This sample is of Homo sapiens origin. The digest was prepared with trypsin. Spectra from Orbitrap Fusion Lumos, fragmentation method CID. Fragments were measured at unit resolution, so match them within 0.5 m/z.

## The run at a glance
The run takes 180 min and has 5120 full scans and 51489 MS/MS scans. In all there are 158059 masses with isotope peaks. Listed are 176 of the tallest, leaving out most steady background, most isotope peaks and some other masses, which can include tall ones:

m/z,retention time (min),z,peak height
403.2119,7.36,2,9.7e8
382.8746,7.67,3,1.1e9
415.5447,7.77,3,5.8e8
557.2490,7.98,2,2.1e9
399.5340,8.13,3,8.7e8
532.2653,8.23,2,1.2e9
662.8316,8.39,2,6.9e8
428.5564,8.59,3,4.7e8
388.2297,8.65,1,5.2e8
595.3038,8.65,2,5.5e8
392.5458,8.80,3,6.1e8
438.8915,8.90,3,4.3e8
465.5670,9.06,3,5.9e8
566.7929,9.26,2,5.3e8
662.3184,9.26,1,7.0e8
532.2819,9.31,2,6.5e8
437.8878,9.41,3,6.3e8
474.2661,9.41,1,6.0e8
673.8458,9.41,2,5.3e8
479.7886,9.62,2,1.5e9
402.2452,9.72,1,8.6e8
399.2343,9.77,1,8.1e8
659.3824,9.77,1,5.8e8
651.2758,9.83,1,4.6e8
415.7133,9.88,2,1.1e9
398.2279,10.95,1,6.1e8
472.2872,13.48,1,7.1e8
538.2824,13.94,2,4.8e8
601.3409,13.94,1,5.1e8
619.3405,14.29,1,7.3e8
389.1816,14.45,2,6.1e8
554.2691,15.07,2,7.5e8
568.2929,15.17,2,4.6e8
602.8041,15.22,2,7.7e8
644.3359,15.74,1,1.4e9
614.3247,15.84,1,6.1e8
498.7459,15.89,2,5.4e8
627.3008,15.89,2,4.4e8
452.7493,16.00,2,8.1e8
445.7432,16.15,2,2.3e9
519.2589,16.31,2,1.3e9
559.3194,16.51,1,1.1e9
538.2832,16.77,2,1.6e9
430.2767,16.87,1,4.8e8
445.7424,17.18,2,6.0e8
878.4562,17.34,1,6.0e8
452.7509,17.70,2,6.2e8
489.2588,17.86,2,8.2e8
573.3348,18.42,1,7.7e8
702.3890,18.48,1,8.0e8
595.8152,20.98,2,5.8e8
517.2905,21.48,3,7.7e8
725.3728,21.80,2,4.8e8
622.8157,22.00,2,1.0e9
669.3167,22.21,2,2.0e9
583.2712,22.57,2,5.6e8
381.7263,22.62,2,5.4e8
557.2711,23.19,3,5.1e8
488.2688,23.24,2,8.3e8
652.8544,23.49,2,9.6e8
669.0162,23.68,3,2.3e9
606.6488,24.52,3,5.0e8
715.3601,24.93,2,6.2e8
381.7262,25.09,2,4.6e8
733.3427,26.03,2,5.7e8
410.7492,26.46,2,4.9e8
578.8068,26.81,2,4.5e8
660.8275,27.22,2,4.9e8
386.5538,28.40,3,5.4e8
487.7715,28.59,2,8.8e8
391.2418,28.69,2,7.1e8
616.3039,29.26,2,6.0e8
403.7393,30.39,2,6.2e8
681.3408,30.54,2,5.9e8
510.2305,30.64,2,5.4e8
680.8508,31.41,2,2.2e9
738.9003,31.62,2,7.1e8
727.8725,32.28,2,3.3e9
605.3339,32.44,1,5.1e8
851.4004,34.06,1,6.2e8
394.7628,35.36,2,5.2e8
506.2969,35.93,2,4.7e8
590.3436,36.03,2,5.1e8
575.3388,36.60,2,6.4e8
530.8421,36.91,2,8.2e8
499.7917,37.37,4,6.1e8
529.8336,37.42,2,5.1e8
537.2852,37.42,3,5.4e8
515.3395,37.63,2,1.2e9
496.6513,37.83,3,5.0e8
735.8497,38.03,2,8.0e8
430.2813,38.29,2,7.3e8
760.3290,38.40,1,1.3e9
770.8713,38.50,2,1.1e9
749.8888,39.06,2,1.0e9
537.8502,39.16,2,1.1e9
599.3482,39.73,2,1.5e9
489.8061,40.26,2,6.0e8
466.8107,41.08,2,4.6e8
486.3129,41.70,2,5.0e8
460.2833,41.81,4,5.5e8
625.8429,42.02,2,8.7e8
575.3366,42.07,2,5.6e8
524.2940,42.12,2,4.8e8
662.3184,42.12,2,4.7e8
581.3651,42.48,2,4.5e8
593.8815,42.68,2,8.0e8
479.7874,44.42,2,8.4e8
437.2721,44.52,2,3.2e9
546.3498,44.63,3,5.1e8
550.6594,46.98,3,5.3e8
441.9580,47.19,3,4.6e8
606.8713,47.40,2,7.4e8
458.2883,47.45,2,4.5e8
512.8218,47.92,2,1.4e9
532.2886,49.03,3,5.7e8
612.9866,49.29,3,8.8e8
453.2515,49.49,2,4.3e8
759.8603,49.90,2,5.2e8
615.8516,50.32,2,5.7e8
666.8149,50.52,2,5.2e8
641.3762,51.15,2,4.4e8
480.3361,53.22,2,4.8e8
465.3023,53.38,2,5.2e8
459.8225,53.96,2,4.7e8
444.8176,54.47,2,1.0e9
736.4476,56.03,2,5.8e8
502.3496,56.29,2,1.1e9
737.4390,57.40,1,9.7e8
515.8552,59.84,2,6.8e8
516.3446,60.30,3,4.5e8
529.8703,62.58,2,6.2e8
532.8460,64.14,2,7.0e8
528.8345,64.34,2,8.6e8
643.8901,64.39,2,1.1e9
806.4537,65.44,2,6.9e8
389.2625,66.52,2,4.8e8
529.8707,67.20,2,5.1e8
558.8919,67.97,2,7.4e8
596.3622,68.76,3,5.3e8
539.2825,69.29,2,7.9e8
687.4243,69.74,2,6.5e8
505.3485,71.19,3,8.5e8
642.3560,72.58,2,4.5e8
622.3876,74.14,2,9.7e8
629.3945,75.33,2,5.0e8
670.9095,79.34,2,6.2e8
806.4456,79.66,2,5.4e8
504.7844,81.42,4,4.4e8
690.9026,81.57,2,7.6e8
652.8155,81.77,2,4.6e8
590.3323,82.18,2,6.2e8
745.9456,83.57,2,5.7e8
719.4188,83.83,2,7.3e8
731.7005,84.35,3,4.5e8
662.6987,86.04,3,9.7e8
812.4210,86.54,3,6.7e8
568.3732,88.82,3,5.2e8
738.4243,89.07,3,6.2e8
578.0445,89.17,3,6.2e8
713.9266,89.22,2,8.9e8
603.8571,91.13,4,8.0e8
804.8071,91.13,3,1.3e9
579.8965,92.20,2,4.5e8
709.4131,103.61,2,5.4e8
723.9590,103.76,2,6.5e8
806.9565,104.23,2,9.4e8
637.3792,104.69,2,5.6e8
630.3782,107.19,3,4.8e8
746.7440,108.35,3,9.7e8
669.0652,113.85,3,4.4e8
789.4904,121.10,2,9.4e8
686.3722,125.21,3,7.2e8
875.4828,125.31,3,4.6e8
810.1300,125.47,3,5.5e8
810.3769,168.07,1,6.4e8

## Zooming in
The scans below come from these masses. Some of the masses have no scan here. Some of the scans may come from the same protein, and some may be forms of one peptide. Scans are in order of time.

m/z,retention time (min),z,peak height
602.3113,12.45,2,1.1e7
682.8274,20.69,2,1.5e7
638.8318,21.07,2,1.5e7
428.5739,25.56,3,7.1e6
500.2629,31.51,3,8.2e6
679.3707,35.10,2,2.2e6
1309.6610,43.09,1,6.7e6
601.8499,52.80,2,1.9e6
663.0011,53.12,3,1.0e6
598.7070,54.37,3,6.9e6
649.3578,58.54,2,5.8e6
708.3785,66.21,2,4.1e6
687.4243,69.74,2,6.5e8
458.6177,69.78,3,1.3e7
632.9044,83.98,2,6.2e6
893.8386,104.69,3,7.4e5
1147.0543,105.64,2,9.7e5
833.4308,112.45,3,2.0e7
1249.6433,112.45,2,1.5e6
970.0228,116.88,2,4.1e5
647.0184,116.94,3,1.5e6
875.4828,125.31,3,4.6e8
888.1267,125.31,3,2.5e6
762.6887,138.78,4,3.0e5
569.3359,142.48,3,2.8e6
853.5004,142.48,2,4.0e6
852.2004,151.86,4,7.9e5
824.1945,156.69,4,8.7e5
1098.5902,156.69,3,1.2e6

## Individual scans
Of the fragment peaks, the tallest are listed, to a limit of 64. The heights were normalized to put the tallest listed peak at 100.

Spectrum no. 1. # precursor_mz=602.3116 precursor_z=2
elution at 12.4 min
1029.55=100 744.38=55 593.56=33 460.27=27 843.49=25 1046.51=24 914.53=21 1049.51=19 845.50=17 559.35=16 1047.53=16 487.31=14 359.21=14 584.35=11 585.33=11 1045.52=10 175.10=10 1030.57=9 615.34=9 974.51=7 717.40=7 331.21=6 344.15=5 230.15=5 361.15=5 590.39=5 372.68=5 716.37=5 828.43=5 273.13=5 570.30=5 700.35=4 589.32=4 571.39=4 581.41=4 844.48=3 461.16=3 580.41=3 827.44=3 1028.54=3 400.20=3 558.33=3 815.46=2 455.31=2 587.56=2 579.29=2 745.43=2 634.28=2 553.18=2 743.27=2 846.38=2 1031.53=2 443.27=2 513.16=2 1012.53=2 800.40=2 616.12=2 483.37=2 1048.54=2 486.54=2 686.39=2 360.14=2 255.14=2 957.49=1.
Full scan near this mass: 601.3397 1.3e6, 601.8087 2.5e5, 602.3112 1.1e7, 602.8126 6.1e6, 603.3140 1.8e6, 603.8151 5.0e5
Peptide matches:
* [+229.1629]-EQQEVADR [99%]
Protein: Serine hydrolase RBBP9 (RBBP9, O75884)
Identified fragments: 1029.55 [b7], 744.38 [b4], 593.56 [precursor-H2O++], 460.27 [y4], 843.49 [b5], 914.53 [b6], 845.50 [y7], 487.31 [b2], 359.21 [b1], 175.10 [y1], 1030.57 [b7 M+1], 615.34 [b3], 717.40 [y6], 331.21 [a1], 344.15 [y3-NH3], 361.15 [y3], 716.37 [a4], 828.43 [y7-NH3], 273.13 [y2-NH3], 700.35 [y6-NH3], 589.32 [y5], 844.48 [b5 M+1], 461.16 [y4 M+1], 827.44 [y7-H2O], 815.46 [a5], 745.43 [b4 M+1], 846.38 [y7 M+1], 1012.53 [b7-NH3], 360.14 [b1 M+1]

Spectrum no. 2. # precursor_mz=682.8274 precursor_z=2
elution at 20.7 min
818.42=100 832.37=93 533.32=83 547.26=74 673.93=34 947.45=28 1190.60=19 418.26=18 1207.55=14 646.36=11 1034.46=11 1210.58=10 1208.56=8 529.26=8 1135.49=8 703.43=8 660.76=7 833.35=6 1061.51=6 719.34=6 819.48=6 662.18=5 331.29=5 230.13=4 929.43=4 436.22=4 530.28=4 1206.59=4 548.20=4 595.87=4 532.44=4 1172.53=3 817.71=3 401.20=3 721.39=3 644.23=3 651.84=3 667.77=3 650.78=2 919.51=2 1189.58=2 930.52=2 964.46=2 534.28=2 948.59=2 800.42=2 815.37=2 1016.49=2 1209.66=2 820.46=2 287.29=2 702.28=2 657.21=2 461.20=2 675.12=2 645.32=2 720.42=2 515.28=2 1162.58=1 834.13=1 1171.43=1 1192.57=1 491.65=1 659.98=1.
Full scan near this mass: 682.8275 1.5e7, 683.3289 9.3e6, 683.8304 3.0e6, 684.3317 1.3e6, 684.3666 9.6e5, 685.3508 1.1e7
Peptide matches:
* [+229.1629]-TSDLGDENER [99%]
Protein: Serine hydrolase RBBP9 (RBBP9, O75884)
Identified fragments: 818.42 [b6], 832.37 [y7], 533.32 [b3], 547.26 [y4], 673.93 [precursor-H2O++], 947.45 [y8 or b7], 1190.60 [b9], 418.26 [y3 or b2], 646.36 [b4], 1034.46 [y9], 529.26 [y4-H2O], 703.43 [b5], 833.35 [y7 M+1], 1061.51 [b8], 719.34 [y6], 819.48 [b6 M+1], 662.18 [y5], 331.29 [b1], 548.20 [y4 M+1], 1172.53 [b9-H2O], 644.23 [y5-H2O], 919.51 [a7], 534.28 [b3 M+1], 800.42 [b6-H2O], 1016.49 [y9-H2O], 720.42 [y6 M+1], 515.28 [b3-H2O]

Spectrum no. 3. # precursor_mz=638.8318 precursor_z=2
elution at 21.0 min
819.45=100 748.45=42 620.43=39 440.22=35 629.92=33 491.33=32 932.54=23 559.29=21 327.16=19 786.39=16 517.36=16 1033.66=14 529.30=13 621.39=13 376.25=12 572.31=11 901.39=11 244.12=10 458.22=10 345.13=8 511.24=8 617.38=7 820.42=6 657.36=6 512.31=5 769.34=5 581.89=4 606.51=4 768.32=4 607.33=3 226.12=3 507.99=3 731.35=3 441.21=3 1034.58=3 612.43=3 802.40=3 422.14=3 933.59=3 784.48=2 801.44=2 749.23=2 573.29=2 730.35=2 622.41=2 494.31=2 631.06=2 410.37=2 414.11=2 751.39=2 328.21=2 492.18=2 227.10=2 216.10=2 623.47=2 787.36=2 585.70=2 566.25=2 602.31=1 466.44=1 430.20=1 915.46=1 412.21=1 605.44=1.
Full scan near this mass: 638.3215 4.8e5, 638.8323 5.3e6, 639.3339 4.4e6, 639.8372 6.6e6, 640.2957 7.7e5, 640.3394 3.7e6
Peptide matches:
* NETIAQEDK[+229.1629] [99%]
Protein: Nuclear pore complex protein Nup133 (NUP133, Q8WUM0)
Identified fragments: 819.45 [y5], 748.45 [y4], 620.43 [y3], 440.22 [b4-H2O], 629.92 [precursor-H2O++], 491.33 [y2], 932.54 [y6], 327.16 [b3-H2O], 786.39 [b7], 517.36 [y7++], 1033.66 [y7], 529.30 [b5], 621.39 [y3 M+1], 376.25 [y1], 901.39 [b8], 244.12 [b2], 458.22 [b4], 345.13 [b3], 511.24 [b5-H2O], 820.42 [y5 M+1], 657.36 [b6], 769.34 [b7-NH3], 581.89 [y8++], 768.32 [b7-H2O], 226.12 [b2-H2O], 731.35 [y4-NH3], 1034.58 [y7 M+1], 802.40 [y5-NH3], 933.59 [y6 M+1], 801.44 [y5-H2O], 730.35 [y4-H2O], 492.18 [y2 M+1], 787.36 [b7 M+1]

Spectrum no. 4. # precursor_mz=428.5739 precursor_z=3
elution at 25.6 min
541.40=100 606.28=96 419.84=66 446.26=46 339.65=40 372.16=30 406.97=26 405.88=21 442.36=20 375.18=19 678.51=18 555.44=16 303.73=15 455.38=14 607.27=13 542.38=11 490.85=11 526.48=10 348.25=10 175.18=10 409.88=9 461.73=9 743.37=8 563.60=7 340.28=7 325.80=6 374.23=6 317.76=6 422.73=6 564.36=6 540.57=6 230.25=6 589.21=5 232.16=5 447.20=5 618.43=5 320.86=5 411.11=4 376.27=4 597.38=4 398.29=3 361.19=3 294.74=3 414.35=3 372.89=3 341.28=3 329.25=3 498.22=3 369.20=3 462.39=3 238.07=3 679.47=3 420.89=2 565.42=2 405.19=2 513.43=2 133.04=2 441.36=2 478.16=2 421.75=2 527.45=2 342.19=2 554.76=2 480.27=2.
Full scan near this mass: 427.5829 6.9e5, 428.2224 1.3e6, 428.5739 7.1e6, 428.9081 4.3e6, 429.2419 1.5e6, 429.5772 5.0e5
Peptide matches:
* [+229.1629]-VIVHC[+57.0215]AAER [99%]
Protein: Methionine adenosyltransferase 2 subunit beta (MAT2B, Q9NZL9)
Identified fragments: 541.40 [b3], 606.28 [y5], 419.84 [b5++], 446.26 [y4], 339.65 [b4++], 372.16 [y6++], 442.36 [b2], 375.18 [y3], 678.51 [b4], 555.44 [b8++], 303.73 [y5++], 455.38 [b6++], 607.27 [y5 M+1], 542.38 [b3 M+1], 490.85 [b7++], 175.18 [y1], 743.37 [y6], 447.20 [y4 M+1], 376.27 [y3 M+1], 414.35 [a2], 329.25 [b1], 679.47 [b4 M+1], 513.43 [a3]

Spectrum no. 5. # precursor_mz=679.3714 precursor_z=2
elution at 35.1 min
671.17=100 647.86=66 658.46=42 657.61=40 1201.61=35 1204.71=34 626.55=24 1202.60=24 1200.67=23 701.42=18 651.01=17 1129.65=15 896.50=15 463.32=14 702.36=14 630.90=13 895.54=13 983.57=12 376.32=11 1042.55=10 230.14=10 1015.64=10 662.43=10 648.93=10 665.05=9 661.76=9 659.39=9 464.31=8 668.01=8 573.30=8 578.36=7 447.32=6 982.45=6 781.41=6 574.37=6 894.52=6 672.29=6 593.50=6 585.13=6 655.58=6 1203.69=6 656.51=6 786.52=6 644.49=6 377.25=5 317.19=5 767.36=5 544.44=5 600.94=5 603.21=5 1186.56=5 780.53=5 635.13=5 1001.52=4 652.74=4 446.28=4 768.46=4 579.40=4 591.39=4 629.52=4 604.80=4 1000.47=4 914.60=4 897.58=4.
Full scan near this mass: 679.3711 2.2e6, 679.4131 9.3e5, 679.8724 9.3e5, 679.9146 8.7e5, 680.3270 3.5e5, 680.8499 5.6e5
Peptide matches:
* [+229.1629]-SFNTSESK[+229.1629] [90%]
Protein: Ribosomal protein S6 kinase delta-1 (RPS6KC1, Q96S38)
Identified fragments: 463.32 [y2], 895.54 [b6], 376.32 [y1], 662.43 [b4-NH3 or y4-NH3], 578.36 [b3], 982.45 [b7], 894.52 [y6], 317.19 [b1], 780.53 [y5]

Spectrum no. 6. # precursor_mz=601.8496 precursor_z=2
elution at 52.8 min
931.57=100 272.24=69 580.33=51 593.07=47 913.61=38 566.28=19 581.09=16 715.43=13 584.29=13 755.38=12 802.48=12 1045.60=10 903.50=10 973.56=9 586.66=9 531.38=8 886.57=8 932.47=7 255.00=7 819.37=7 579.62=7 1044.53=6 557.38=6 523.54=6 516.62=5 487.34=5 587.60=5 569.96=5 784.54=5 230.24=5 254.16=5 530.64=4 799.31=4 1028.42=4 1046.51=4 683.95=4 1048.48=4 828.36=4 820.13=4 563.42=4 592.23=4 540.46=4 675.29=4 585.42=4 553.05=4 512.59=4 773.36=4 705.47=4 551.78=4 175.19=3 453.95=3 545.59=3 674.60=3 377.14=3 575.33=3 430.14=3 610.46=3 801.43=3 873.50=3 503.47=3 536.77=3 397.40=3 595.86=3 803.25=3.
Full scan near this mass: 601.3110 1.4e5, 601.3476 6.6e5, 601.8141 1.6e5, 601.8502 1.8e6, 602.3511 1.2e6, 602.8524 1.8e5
Peptide matches:
* [+229.1629]-SLTALSEPR [99%]
Protein: Retinoic acid-induced protein 1 (RAI1, Q7Z5J4)
Identified fragments: 931.57 [b7], 272.24 [y2], 593.07 [precursor-H2O++], 913.61 [b7-H2O], 715.43 [b5], 584.29 [y5-NH3], 755.38 [y7-H2O], 802.48 [b6], 903.50 [a7], 531.38 [b3], 886.57 [y8], 932.47 [b7 M+1], 784.54 [b6-H2O], 254.16 [y2-H2O], 585.42 [y5-NH3 M+1], 773.36 [y7], 175.19 [y1], 503.47 [a3]

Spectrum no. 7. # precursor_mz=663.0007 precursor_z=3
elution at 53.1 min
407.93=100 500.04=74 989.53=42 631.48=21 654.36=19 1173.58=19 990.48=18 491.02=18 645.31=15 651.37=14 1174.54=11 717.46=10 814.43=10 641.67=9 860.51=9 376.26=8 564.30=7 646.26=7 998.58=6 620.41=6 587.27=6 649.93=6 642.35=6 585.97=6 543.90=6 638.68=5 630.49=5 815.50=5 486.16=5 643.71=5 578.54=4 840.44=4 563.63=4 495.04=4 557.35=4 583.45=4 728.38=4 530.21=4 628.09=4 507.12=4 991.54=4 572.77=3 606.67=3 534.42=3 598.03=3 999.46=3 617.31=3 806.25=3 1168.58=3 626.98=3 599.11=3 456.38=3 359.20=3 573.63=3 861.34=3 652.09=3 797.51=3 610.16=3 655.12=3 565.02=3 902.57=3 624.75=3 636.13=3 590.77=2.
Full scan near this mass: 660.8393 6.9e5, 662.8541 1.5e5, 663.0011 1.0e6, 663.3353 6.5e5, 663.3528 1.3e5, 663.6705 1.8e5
Peptide matches:
* [+229.1629]-GLDDTEEPSPPEDK[+229.1629] [99%]
Protein: Serine/threonine-protein kinase D3 (PRKD3, O94806)
Identified fragments: 407.93 [y5++], 500.04 [y7++], 989.53 [b7], 1173.58 [b9], 990.48 [b7 M+1], 491.02 [y7-H2O++], 1174.54 [b9 M+1], 717.46 [y4], 814.43 [y5], 860.51 [b6], 376.26 [y1], 564.30 [y8++], 998.58 [y7], 620.41 [y3], 587.27 [b9++], 543.90 [b8++], 630.49 [b4], 815.50 [y5 M+1], 999.46 [y7 M+1], 861.34 [b6 M+1]

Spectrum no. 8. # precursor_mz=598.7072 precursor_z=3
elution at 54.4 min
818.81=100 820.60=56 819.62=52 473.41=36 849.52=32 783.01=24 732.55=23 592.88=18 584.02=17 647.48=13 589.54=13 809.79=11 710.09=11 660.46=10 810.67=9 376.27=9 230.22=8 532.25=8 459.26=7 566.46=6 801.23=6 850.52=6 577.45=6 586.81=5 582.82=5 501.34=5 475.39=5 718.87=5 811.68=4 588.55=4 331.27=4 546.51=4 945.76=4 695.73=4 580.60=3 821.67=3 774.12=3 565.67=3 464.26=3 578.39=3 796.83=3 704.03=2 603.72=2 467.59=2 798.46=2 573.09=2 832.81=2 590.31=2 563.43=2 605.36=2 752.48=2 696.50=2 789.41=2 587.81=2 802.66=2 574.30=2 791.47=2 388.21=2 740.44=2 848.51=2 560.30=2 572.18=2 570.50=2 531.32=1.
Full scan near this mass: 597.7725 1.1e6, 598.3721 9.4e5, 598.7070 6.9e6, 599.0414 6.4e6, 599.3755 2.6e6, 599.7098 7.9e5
Peptide matches:
* [+229.1629]-TGISK[+229.1629]PYNVK[+229.1629] [99%]
Protein: Synaptojanin-2 (SYNJ2, O15056)
Identified fragments: 473.41 [b5++ or a3], 849.52 [y5], 732.55 [y9++], 592.88 [precursor-H2O+++], 647.48 [y7++], 589.54 [y3], 710.09 [b9++], 660.46 [b8++], 376.27 [y1], 850.52 [y5 M+1], 501.34 [b3], 475.39 [y2], 588.55 [b4], 331.27 [b1], 945.76 [b5], 704.03 [y8++]

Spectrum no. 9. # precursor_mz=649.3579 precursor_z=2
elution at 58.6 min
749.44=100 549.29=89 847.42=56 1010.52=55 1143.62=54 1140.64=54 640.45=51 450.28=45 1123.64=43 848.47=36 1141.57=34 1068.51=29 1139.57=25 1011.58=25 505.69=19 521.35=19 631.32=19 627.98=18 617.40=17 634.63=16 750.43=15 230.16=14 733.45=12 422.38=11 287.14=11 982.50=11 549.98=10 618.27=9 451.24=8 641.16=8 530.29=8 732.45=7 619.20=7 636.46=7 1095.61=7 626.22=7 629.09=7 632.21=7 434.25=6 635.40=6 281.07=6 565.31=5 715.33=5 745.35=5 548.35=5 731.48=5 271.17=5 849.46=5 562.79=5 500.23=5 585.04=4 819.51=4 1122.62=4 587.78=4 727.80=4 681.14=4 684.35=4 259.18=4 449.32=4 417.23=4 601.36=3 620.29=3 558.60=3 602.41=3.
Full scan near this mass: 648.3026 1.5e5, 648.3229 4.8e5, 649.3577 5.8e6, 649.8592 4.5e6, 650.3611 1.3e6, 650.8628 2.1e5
Peptide matches:
* [+229.1629]-GYVPSNYIR [99%]
Protein: Dynamin-binding protein (DNMBP, Q6XZF7)
Identified fragments: 749.44 [y6], 549.29 [b3], 847.42 [b6], 1010.52 [b7], 640.45 [precursor-H2O++], 450.28 [b2], 1123.64 [b8], 848.47 [y7], 1011.58 [y8], 521.35 [a3], 750.43 [y6 M+1], 733.45 [b5], 422.38 [a2], 287.14 [b1], 982.50 [a7], 451.24 [y3], 641.16 [precursor-NH3++], 732.45 [y6-NH3], 1095.61 [a8], 434.25 [y3-NH3], 565.31 [y4], 715.33 [b5-H2O], 548.35 [y4-NH3], 731.48 [y6-H2O], 271.17 [y2-NH3], 849.46 [y7 M+1], 819.51 [a6], 259.18 [a1]

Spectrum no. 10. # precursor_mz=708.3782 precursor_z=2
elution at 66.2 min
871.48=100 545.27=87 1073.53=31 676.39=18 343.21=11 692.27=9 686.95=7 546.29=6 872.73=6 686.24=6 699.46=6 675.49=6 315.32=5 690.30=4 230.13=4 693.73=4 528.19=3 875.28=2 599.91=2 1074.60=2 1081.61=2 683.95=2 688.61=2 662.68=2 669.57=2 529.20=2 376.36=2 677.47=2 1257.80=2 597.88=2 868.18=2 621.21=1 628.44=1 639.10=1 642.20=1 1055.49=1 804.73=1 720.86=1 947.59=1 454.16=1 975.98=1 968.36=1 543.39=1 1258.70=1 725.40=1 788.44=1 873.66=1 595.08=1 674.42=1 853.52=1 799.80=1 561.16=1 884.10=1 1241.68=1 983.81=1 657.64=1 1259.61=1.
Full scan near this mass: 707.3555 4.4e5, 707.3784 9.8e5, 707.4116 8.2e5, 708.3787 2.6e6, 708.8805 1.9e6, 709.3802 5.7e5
Peptide matches:
* [+229.1629]-LPTSGADPLC[+57.0215]R [99%]
Protein: Retinoic acid-induced protein 1 (RAI1, Q7Z5J4)
Identified fragments: 871.48 [b7], 545.27 [y4], 1073.53 [y10], 343.21 [b1], 546.29 [y4 M+1], 699.46 [precursor-H2O++], 315.32 [a1], 875.28 [y8], 1074.60 [y10 M+1]

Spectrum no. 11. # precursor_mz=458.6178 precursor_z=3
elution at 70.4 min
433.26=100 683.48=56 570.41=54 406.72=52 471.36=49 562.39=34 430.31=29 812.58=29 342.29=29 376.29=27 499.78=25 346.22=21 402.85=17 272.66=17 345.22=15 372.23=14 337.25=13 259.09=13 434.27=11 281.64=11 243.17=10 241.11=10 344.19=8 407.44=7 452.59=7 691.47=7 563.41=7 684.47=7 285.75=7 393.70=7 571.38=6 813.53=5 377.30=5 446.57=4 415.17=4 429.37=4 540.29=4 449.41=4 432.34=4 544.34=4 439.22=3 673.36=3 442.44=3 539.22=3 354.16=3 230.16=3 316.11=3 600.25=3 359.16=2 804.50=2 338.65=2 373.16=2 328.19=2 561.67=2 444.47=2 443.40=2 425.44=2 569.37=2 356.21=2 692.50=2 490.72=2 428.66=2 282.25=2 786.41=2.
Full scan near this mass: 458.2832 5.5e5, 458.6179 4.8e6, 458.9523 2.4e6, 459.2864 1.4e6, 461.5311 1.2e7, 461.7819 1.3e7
Peptide matches:
* [+229.1629]-NIILEEGK[+229.1629] [99%]
Protein: Cofilin-1 (CFL1, P23528)
Identified fragments: 433.26 [y2], 683.48 [b4], 570.41 [b3], 406.72 [b5++], 471.36 [b6++], 562.39 [y3], 812.58 [b5], 342.29 [b4++], 376.29 [y1], 499.78 [b7++], 346.22 [y4++], 402.85 [y5++], 337.25 [y4-H2O++], 434.27 [y2 M+1], 281.64 [y3++], 344.19 [b1], 691.47 [y4], 563.41 [y3 M+1], 684.47 [b4 M+1], 571.38 [b3 M+1], 813.53 [b5 M+1], 377.30 [y1 M+1], 429.37 [a2], 544.34 [y3-H2O], 673.36 [y4-H2O], 804.50 [y5], 692.50 [y4 M+1]

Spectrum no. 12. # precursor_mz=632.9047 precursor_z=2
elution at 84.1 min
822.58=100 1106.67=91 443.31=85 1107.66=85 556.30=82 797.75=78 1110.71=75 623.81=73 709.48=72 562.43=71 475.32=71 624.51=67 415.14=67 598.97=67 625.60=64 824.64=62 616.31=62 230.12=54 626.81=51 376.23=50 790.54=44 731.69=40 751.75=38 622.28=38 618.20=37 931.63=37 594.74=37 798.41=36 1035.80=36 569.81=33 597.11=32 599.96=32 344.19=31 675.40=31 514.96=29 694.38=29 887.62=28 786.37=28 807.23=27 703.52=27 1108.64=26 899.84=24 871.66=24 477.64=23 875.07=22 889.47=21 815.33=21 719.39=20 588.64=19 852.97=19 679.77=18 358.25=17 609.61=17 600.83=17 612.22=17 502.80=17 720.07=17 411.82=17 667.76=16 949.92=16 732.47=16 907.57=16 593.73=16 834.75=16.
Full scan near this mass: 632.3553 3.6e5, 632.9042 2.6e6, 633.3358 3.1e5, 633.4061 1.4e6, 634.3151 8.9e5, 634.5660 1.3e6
Peptide matches:
* [+229.1629]-GGVIFSVK[+229.1629] [99%]
Protein: ESF1 homolog (ESF1, Q9H501)
Identified fragments: 822.58 [y5], 443.31 [b3], 556.30 [b4], 623.81 [precursor-H2O++], 709.48 [y4], 562.43 [y3], 475.32 [y2], 376.23 [y1], 790.54 [b6], 344.19 [b2], 703.52 [b5], 889.47 [b7], 358.25 [y1-H2O], 411.82 [y5++]

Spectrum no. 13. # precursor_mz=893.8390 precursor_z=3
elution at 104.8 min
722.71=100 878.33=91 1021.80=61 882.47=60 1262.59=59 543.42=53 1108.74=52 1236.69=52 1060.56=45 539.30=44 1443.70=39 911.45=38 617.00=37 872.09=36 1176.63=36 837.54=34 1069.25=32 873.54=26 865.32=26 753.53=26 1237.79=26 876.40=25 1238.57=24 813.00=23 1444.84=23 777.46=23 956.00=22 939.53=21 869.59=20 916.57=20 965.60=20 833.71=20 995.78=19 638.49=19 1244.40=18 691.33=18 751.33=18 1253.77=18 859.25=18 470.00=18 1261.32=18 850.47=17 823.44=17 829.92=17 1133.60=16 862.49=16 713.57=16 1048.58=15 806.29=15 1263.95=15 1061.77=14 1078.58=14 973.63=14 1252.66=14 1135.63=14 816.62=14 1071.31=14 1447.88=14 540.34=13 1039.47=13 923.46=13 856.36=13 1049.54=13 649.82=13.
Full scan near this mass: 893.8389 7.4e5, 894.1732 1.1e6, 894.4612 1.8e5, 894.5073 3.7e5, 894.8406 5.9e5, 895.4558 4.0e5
Peptide matches:
* [+229.1629]-VTLPLQGGIQPNPSHC[+57.0215]LVYK[+229.1629] [99%]
Protein: Nephrocystin-4 (NPHP4, O75161)
Identified fragments: 722.71 [y10++], 1021.80 [b17++], 543.42 [b3], 1108.74 [b9], 1236.69 [b10], 539.30 [y2], 1443.70 [y10], 911.45 [y5], 617.00 [y8++], 1176.63 [y19++], 1069.25 [y17++], 753.53 [b5], 1237.79 [b10 M+1], 1444.84 [y10 M+1], 638.49 [y3], 1048.58 [y6], 1135.63 [y7], 816.62 [b14++], 1071.31 [b18++], 1447.88 [b12], 540.34 [y2 M+1]

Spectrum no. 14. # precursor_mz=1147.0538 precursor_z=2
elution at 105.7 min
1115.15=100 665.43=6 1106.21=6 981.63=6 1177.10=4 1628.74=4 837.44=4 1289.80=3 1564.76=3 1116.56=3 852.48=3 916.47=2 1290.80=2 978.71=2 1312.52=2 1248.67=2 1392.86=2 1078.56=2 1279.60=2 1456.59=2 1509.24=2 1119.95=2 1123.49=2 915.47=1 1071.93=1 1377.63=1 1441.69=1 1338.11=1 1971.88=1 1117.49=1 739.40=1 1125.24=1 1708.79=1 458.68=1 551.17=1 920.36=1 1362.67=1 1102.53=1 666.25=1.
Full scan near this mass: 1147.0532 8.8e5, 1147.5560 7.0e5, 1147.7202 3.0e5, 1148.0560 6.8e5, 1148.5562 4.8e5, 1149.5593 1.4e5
Peptide matches:
* [+229.1629]-MSQYLESM[+15.9949]QIGDTIEFR [90%]
Protein: NADH-cytochrome b5 reductase 3 (CYB5R3, P00387)
Identified fragments: 665.43 [y5], 981.63 [b6], 1628.74 [b12], 837.44 [y7], 852.48 [b5], 1312.52 [y11], 739.40 [b4], 666.25 [y5 M+1]

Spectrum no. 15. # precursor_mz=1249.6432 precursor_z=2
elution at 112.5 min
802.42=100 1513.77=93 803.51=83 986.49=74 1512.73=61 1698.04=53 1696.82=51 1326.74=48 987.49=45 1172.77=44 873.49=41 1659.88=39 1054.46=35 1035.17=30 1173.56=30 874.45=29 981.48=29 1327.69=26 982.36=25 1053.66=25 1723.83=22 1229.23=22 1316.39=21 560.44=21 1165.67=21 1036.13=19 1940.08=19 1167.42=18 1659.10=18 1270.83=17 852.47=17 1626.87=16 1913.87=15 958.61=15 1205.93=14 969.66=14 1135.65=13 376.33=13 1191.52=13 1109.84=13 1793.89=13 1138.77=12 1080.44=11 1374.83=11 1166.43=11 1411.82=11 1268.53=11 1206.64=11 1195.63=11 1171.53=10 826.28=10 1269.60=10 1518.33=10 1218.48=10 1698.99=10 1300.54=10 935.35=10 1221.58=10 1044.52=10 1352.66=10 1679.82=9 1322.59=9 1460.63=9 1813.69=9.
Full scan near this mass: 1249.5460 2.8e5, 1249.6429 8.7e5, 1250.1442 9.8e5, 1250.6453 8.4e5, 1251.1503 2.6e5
Peptide matches:
* [+229.1629]-ENITDAIWGSESNYEAIK[+229.1629] [99%]
Protein: Nuclear pore complex protein Nup133 (NUP133, Q8WUM0)
Identified fragments: 802.42 [b5], 986.49 [b7], 1512.73 [y11], 1696.82 [y13], 1326.74 [y10], 987.49 [b7 M+1], 1172.77 [b8], 873.49 [b6], 874.45 [b6 M+1], 1327.69 [y10 M+1], 1053.66 [y7], 560.44 [y3], 1165.67 [y8-NH3], 852.47 [y5], 958.61 [a7], 969.66 [b7-NH3], 376.33 [y1], 1793.89 [y14-H2O], 1679.82 [y13-NH3]

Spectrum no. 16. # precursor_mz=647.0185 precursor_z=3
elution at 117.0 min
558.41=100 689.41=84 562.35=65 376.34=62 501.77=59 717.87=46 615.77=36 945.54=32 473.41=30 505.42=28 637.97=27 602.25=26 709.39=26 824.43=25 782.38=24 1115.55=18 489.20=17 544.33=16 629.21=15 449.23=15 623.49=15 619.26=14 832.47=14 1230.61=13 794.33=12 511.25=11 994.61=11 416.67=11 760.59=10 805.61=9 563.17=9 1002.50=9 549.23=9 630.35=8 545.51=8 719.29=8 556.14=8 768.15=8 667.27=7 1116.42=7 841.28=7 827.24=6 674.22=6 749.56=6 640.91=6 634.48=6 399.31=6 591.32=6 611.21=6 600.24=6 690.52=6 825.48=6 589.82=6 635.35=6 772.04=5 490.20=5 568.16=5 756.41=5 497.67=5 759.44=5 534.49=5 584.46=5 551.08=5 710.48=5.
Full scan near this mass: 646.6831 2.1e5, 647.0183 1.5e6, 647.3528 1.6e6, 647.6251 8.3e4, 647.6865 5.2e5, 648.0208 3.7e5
Peptide matches:
* [+229.1629]-DSASELLGLDFGEK[+229.1629] [99%]
Protein: Ribosomal protein S6 kinase delta-1 (RPS6KC1, Q96S38)
Identified fragments: 558.41 [b9++], 689.41 [b11++], 562.35 [y3], 376.34 [y1], 501.77 [b8++], 717.87 [b12++], 615.77 [b10++], 945.54 [b7], 473.41 [b7++], 505.42 [y2], 709.39 [y4], 824.43 [y5], 782.38 [b13++], 1115.55 [b9], 544.33 [y3-H2O], 832.47 [b6], 1230.61 [b10], 994.61 [y7], 563.17 [y3 M+1], 1002.50 [b8], 549.23 [b9-H2O++], 719.29 [b5], 1116.42 [b9 M+1], 825.48 [y5 M+1], 710.48 [y4 M+1]

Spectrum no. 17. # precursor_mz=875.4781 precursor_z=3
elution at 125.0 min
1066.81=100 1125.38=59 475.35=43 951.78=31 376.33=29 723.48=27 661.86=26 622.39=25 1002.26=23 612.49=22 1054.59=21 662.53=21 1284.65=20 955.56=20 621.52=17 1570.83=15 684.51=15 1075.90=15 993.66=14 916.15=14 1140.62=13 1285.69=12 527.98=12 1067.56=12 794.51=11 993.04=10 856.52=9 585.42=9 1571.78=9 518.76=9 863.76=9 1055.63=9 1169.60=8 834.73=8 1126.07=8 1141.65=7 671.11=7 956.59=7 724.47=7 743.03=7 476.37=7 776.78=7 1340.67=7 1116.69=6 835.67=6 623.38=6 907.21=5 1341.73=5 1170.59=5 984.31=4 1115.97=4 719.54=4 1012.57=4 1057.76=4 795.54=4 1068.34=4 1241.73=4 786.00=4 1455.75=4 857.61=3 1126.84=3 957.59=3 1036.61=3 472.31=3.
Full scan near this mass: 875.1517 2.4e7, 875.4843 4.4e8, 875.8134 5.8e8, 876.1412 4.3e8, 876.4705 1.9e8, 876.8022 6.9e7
Peptide matches:
* [+229.1629]-EILVGDVGQTVDDPYATFVK[+229.1629] [99%]
Protein: Cofilin-1 (CFL1, P23528)
Identified fragments: 1066.81 [b18-H2O++], 1125.38 [b19++], 475.35 [y2], 951.78 [b16++], 376.33 [y1], 723.48 [y4], 661.86 [b11-H2O++], 622.39 [y3], 1002.26 [b17++], 612.49 [b10-H2O++], 1054.59 [y7], 1284.65 [y9], 955.56 [b7], 621.52 [b10++], 1570.83 [b13], 684.51 [b4], 1075.90 [b18++], 916.15 [b15++], 1140.62 [b9], 1285.69 [y9 M+1], 527.98 [y7++], 794.51 [y5], 993.04 [b17-H2O++], 856.52 [b6], 585.42 [b3], 1571.78 [b13 M+1], 1055.63 [y7 M+1], 1169.60 [y8], 834.73 [b14++], 1141.65 [b9 M+1], 671.11 [b11++], 956.59 [b7 M+1], 724.47 [y4 M+1], 743.03 [y11++], 476.37 [y2 M+1], 1340.67 [b11], 623.38 [y3 M+1], 907.21 [b15-H2O++], 1341.73 [b11 M+1], 1170.59 [y8 M+1], 719.54 [b12-H2O++], 1012.57 [b8], 795.54 [y5 M+1], 1241.73 [b10], 786.00 [b13++], 1455.75 [b12], 857.61 [b6 M+1], 1036.61 [y7-H2O], 472.31 [b2]

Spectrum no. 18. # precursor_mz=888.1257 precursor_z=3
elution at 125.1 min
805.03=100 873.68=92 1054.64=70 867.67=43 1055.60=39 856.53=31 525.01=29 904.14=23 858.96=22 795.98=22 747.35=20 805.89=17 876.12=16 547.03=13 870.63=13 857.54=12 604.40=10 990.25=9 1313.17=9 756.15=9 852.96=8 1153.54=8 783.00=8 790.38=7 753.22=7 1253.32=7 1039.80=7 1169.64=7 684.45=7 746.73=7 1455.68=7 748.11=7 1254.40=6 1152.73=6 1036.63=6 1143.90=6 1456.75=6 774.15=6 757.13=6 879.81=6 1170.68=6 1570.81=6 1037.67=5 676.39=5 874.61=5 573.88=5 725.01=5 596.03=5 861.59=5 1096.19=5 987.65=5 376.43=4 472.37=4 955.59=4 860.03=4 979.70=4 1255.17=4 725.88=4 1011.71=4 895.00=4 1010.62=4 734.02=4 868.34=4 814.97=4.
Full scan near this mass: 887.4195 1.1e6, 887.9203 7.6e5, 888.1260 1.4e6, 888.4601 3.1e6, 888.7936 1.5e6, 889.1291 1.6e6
Peptide matches: none found

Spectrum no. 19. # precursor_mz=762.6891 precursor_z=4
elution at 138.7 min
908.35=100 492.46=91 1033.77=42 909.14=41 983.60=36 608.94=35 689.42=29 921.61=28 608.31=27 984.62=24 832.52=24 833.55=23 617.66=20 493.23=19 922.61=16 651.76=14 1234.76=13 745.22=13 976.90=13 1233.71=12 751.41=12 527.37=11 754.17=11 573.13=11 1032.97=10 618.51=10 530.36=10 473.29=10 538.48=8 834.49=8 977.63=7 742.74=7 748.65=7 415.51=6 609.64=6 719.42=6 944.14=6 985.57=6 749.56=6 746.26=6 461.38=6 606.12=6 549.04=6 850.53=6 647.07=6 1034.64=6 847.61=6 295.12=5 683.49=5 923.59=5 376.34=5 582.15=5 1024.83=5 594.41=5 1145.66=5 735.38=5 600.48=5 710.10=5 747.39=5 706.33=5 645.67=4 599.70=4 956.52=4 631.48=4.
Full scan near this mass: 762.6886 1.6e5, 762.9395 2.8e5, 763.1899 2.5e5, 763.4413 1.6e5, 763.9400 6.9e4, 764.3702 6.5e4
Peptide matches:
* [+229.1629]-LLAPPEAPGSAPPPAAWVIPGPTTGPK[+229.1629] [90%]
Protein: Calmodulin-regulated spectrin-associated protein 3 (CAMSAP3, Q9P1Y5)
Identified fragments: 908.35 [y16++], 492.46 [y8++], 983.60 [y8], 921.61 [b7], 984.62 [y8 M+1], 832.52 [b6-H2O], 617.66 [b11++], 922.61 [b7 M+1], 976.90 [b18++], 1233.71 [b11], 527.37 [b3], 754.17 [b14-H2O++ or y13-NH3++], 1032.97 [b19++], 530.36 [y3], 473.29 [y2], 538.48 [b9++], 415.51 [y6++], 549.04 [y9++], 850.53 [b6], 376.34 [y1], 631.48 [y4]

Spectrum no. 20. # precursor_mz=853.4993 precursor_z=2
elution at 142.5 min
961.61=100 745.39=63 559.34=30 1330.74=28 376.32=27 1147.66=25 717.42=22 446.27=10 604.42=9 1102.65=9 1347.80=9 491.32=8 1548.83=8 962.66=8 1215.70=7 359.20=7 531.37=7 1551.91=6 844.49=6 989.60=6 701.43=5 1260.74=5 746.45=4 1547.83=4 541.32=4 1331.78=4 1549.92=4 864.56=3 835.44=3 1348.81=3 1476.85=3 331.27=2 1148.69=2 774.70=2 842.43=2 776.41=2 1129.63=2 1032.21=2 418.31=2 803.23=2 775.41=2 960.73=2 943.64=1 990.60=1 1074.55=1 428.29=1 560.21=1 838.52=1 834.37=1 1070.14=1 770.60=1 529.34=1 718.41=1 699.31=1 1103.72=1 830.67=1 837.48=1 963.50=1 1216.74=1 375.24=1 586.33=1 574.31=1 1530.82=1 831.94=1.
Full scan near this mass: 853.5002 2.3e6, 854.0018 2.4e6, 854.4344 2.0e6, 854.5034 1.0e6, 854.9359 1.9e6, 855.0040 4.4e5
Peptide matches:
* [+229.1629]-ESLWPFLIDK[+229.1629] [99%]
Protein: Methionine adenosyltransferase 2 subunit beta (MAT2B, Q9NZL9)
Identified fragments: 961.61 [y6], 745.39 [b4], 559.34 [b3], 1330.74 [b9], 376.32 [y1], 1147.66 [y7], 717.42 [y4 or a4], 446.27 [b2], 604.42 [y3], 1102.65 [b7], 1347.80 [y9], 491.32 [y2], 962.66 [y6 M+1], 1215.70 [b8], 359.20 [b1], 531.37 [a3], 844.49 [precursor-H2O++], 989.60 [b6], 1260.74 [y8], 746.45 [b4 M+1], 541.32 [b3-H2O], 1331.78 [b9 M+1], 864.56 [y5], 1348.81 [y9 M+1], 331.27 [a1], 1148.69 [y7 M+1], 842.43 [b5], 990.60 [b6 M+1], 560.21 [b3 M+1], 1103.72 [b7 M+1], 1216.74 [b8 M+1]

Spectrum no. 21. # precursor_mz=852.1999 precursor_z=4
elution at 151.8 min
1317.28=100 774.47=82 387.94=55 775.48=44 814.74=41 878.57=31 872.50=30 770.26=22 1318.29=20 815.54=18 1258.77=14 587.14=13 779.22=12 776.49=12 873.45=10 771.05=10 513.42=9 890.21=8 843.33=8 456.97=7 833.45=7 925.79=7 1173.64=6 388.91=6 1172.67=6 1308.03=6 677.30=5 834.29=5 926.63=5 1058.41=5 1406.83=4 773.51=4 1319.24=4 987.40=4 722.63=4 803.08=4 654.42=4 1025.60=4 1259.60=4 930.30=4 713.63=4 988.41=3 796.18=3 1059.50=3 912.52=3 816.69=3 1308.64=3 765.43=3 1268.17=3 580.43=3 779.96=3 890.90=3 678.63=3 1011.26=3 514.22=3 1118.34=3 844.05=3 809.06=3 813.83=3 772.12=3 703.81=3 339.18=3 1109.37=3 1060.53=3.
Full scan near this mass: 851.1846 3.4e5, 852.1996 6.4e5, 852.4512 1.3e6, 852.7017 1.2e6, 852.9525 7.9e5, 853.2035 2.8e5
Peptide matches:
* [+229.1629]-HGDLLFLFPSSLAGPSSEMETSVPPGFK[+229.1629] [90%]
Protein: Nuclear protein localization protein 4 homolog (NPLOC4, Q8TAT6)
Identified fragments: 774.47 [y5], 387.94 [y5++], 775.48 [y5 M+1], 814.74 [b13++], 587.14 [b8++], 779.22 [b12++], 513.42 [b7++], 890.21 [y15++], 843.33 [b14++], 677.30 [y4], 912.52 [b6], 765.43 [b5], 580.43 [y3]

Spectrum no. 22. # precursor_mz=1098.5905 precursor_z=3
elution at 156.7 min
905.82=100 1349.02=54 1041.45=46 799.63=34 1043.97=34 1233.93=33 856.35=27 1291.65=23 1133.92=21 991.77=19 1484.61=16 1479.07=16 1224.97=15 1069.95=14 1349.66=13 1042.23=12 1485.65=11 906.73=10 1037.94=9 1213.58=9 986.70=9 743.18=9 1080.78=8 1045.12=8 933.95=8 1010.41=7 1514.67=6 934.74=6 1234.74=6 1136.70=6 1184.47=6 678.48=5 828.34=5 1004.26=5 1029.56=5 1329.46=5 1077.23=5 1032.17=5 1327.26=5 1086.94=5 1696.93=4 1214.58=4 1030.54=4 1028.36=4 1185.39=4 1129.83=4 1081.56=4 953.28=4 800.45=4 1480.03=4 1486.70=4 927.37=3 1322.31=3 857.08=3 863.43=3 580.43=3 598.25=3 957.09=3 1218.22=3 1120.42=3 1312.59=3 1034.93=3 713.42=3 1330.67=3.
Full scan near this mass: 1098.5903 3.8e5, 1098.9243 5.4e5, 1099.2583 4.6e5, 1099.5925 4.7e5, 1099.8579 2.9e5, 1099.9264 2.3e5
Peptide matches:
* [+229.1629]-NIILEEGK[+229.1629]EILVGDVGQTVDDPYATF [99%]
Protein: Cofilin-1 (CFL1, P23528)
Identified fragments: 905.82 [b12++], 1349.02 [b21++], 1041.45 [b15++], 799.63 [b10++], 1233.93 [b19++], 856.35 [b11++], 1291.65 [b20++], 1133.92 [b17++], 991.77 [b14++], 1484.61 [y14], 1479.07 [b23++], 1224.97 [b19-H2O++], 1069.95 [b16++], 1485.65 [y14 M+1], 1213.58 [y11], 743.18 [b9++], 933.95 [b13++], 1010.41 [y9-H2O], 678.48 [b8++], 828.34 [y7], 1696.93 [y16], 1214.58 [y11 M+1], 1028.36 [y9], 927.37 [y8], 598.25 [y5], 1312.59 [y12], 713.42 [y6]

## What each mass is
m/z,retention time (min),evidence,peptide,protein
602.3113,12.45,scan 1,[+229.1629]-EQQEVADR,RBBP9
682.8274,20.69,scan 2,[+229.1629]-TSDLGDENER,RBBP9
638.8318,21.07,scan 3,NETIAQEDK[+229.1629],NUP133
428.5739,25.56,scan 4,[+229.1629]-VIVHC[+57.0215]AAER,MAT2B
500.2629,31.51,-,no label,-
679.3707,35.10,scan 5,[+229.1629]-SFNTSESK[+229.1629],RPS6KC1
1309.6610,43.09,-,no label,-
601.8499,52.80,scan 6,[+229.1629]-SLTALSEPR,RAI1
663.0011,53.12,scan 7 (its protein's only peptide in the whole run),[+229.1629]-GLDDTEEPSPPEDK[+229.1629],PRKD3 (rests on one peptide)
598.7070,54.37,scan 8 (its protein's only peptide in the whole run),[+229.1629]-TGISK[+229.1629]PYNVK[+229.1629],SYNJ2 (rests on one peptide)
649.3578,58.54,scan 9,[+229.1629]-GYVPSNYIR,DNMBP
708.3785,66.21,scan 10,[+229.1629]-LPTSGADPLC[+57.0215]R,RAI1
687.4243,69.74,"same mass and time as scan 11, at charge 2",[+229.1629]-NIILEEGK[+229.1629],CFL1
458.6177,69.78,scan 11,[+229.1629]-NIILEEGK[+229.1629],CFL1
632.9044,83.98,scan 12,[+229.1629]-GGVIFSVK[+229.1629],ESF1
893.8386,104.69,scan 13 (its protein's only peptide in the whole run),[+229.1629]-VTLPLQGGIQPNPSHC[+57.0215]LVYK[+229.1629],NPHP4 (rests on one peptide)
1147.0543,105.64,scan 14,[+229.1629]-MSQYLESM[+15.9949]QIGDTIEFR,CYB5R3
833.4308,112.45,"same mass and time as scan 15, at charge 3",[+229.1629]-ENITDAIWGSESNYEAIK[+229.1629],NUP133
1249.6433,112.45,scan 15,[+229.1629]-ENITDAIWGSESNYEAIK[+229.1629],NUP133
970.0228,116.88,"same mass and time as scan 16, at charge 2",[+229.1629]-DSASELLGLDFGEK[+229.1629],RPS6KC1
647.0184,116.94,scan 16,[+229.1629]-DSASELLGLDFGEK[+229.1629],RPS6KC1
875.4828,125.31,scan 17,[+229.1629]-EILVGDVGQTVDDPYATFVK[+229.1629],CFL1
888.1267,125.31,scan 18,no label,-
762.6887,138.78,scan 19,[+229.1629]-LLAPPEAPGSAPPPAAWVIPGPTTGPK[+229.1629],CAMSAP3
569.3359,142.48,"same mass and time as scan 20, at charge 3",[+229.1629]-ESLWPFLIDK[+229.1629],MAT2B
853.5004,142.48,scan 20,[+229.1629]-ESLWPFLIDK[+229.1629],MAT2B
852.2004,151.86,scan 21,[+229.1629]-HGDLLFLFPSSLAGPSSEMETSVPPGFK[+229.1629],NPLOC4
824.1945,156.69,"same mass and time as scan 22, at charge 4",[+229.1629]-NIILEEGK[+229.1629]EILVGDVGQTVDDPYATF,CFL1
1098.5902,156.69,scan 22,[+229.1629]-NIILEEGK[+229.1629]EILVGDVGQTVDDPYATF,CFL1

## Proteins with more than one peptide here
- Scans 1 and 2: 2 peptides of Serine hydrolase RBBP9 (RBBP9, O75884). These scans cover residues 100-109 and 145-152 of its 186 residues.
- Scans 3 and 15: 2 peptides of Nuclear pore complex protein Nup133 (NUP133, Q8WUM0). These scans cover residues 318-335 and 510-518 of its 1156 residues.
- Scans 4 and 20: 2 peptides of Methionine adenosyltransferase 2 subunit beta (MAT2B, Q9NZL9). These scans cover residues 89-97 and 317-326 of its 334 residues.
- Scans 5 and 16: 2 peptides of Ribosomal protein S6 kinase delta-1 (RPS6KC1, Q96S38). These scans cover residues 607-620 and 644-651 of its 1066 residues.
- Scans 6 and 10: 2 peptides of Retinoic acid-induced protein 1 (RAI1, Q7Z5J4). These scans cover residues 1059-1067 and 1391-1401 of its 1906 residues.
- Scans 11, 17 and 22: 3 peptides of Cofilin-1 (CFL1, P23528). These scans cover residues 46-73 of its 166 residues.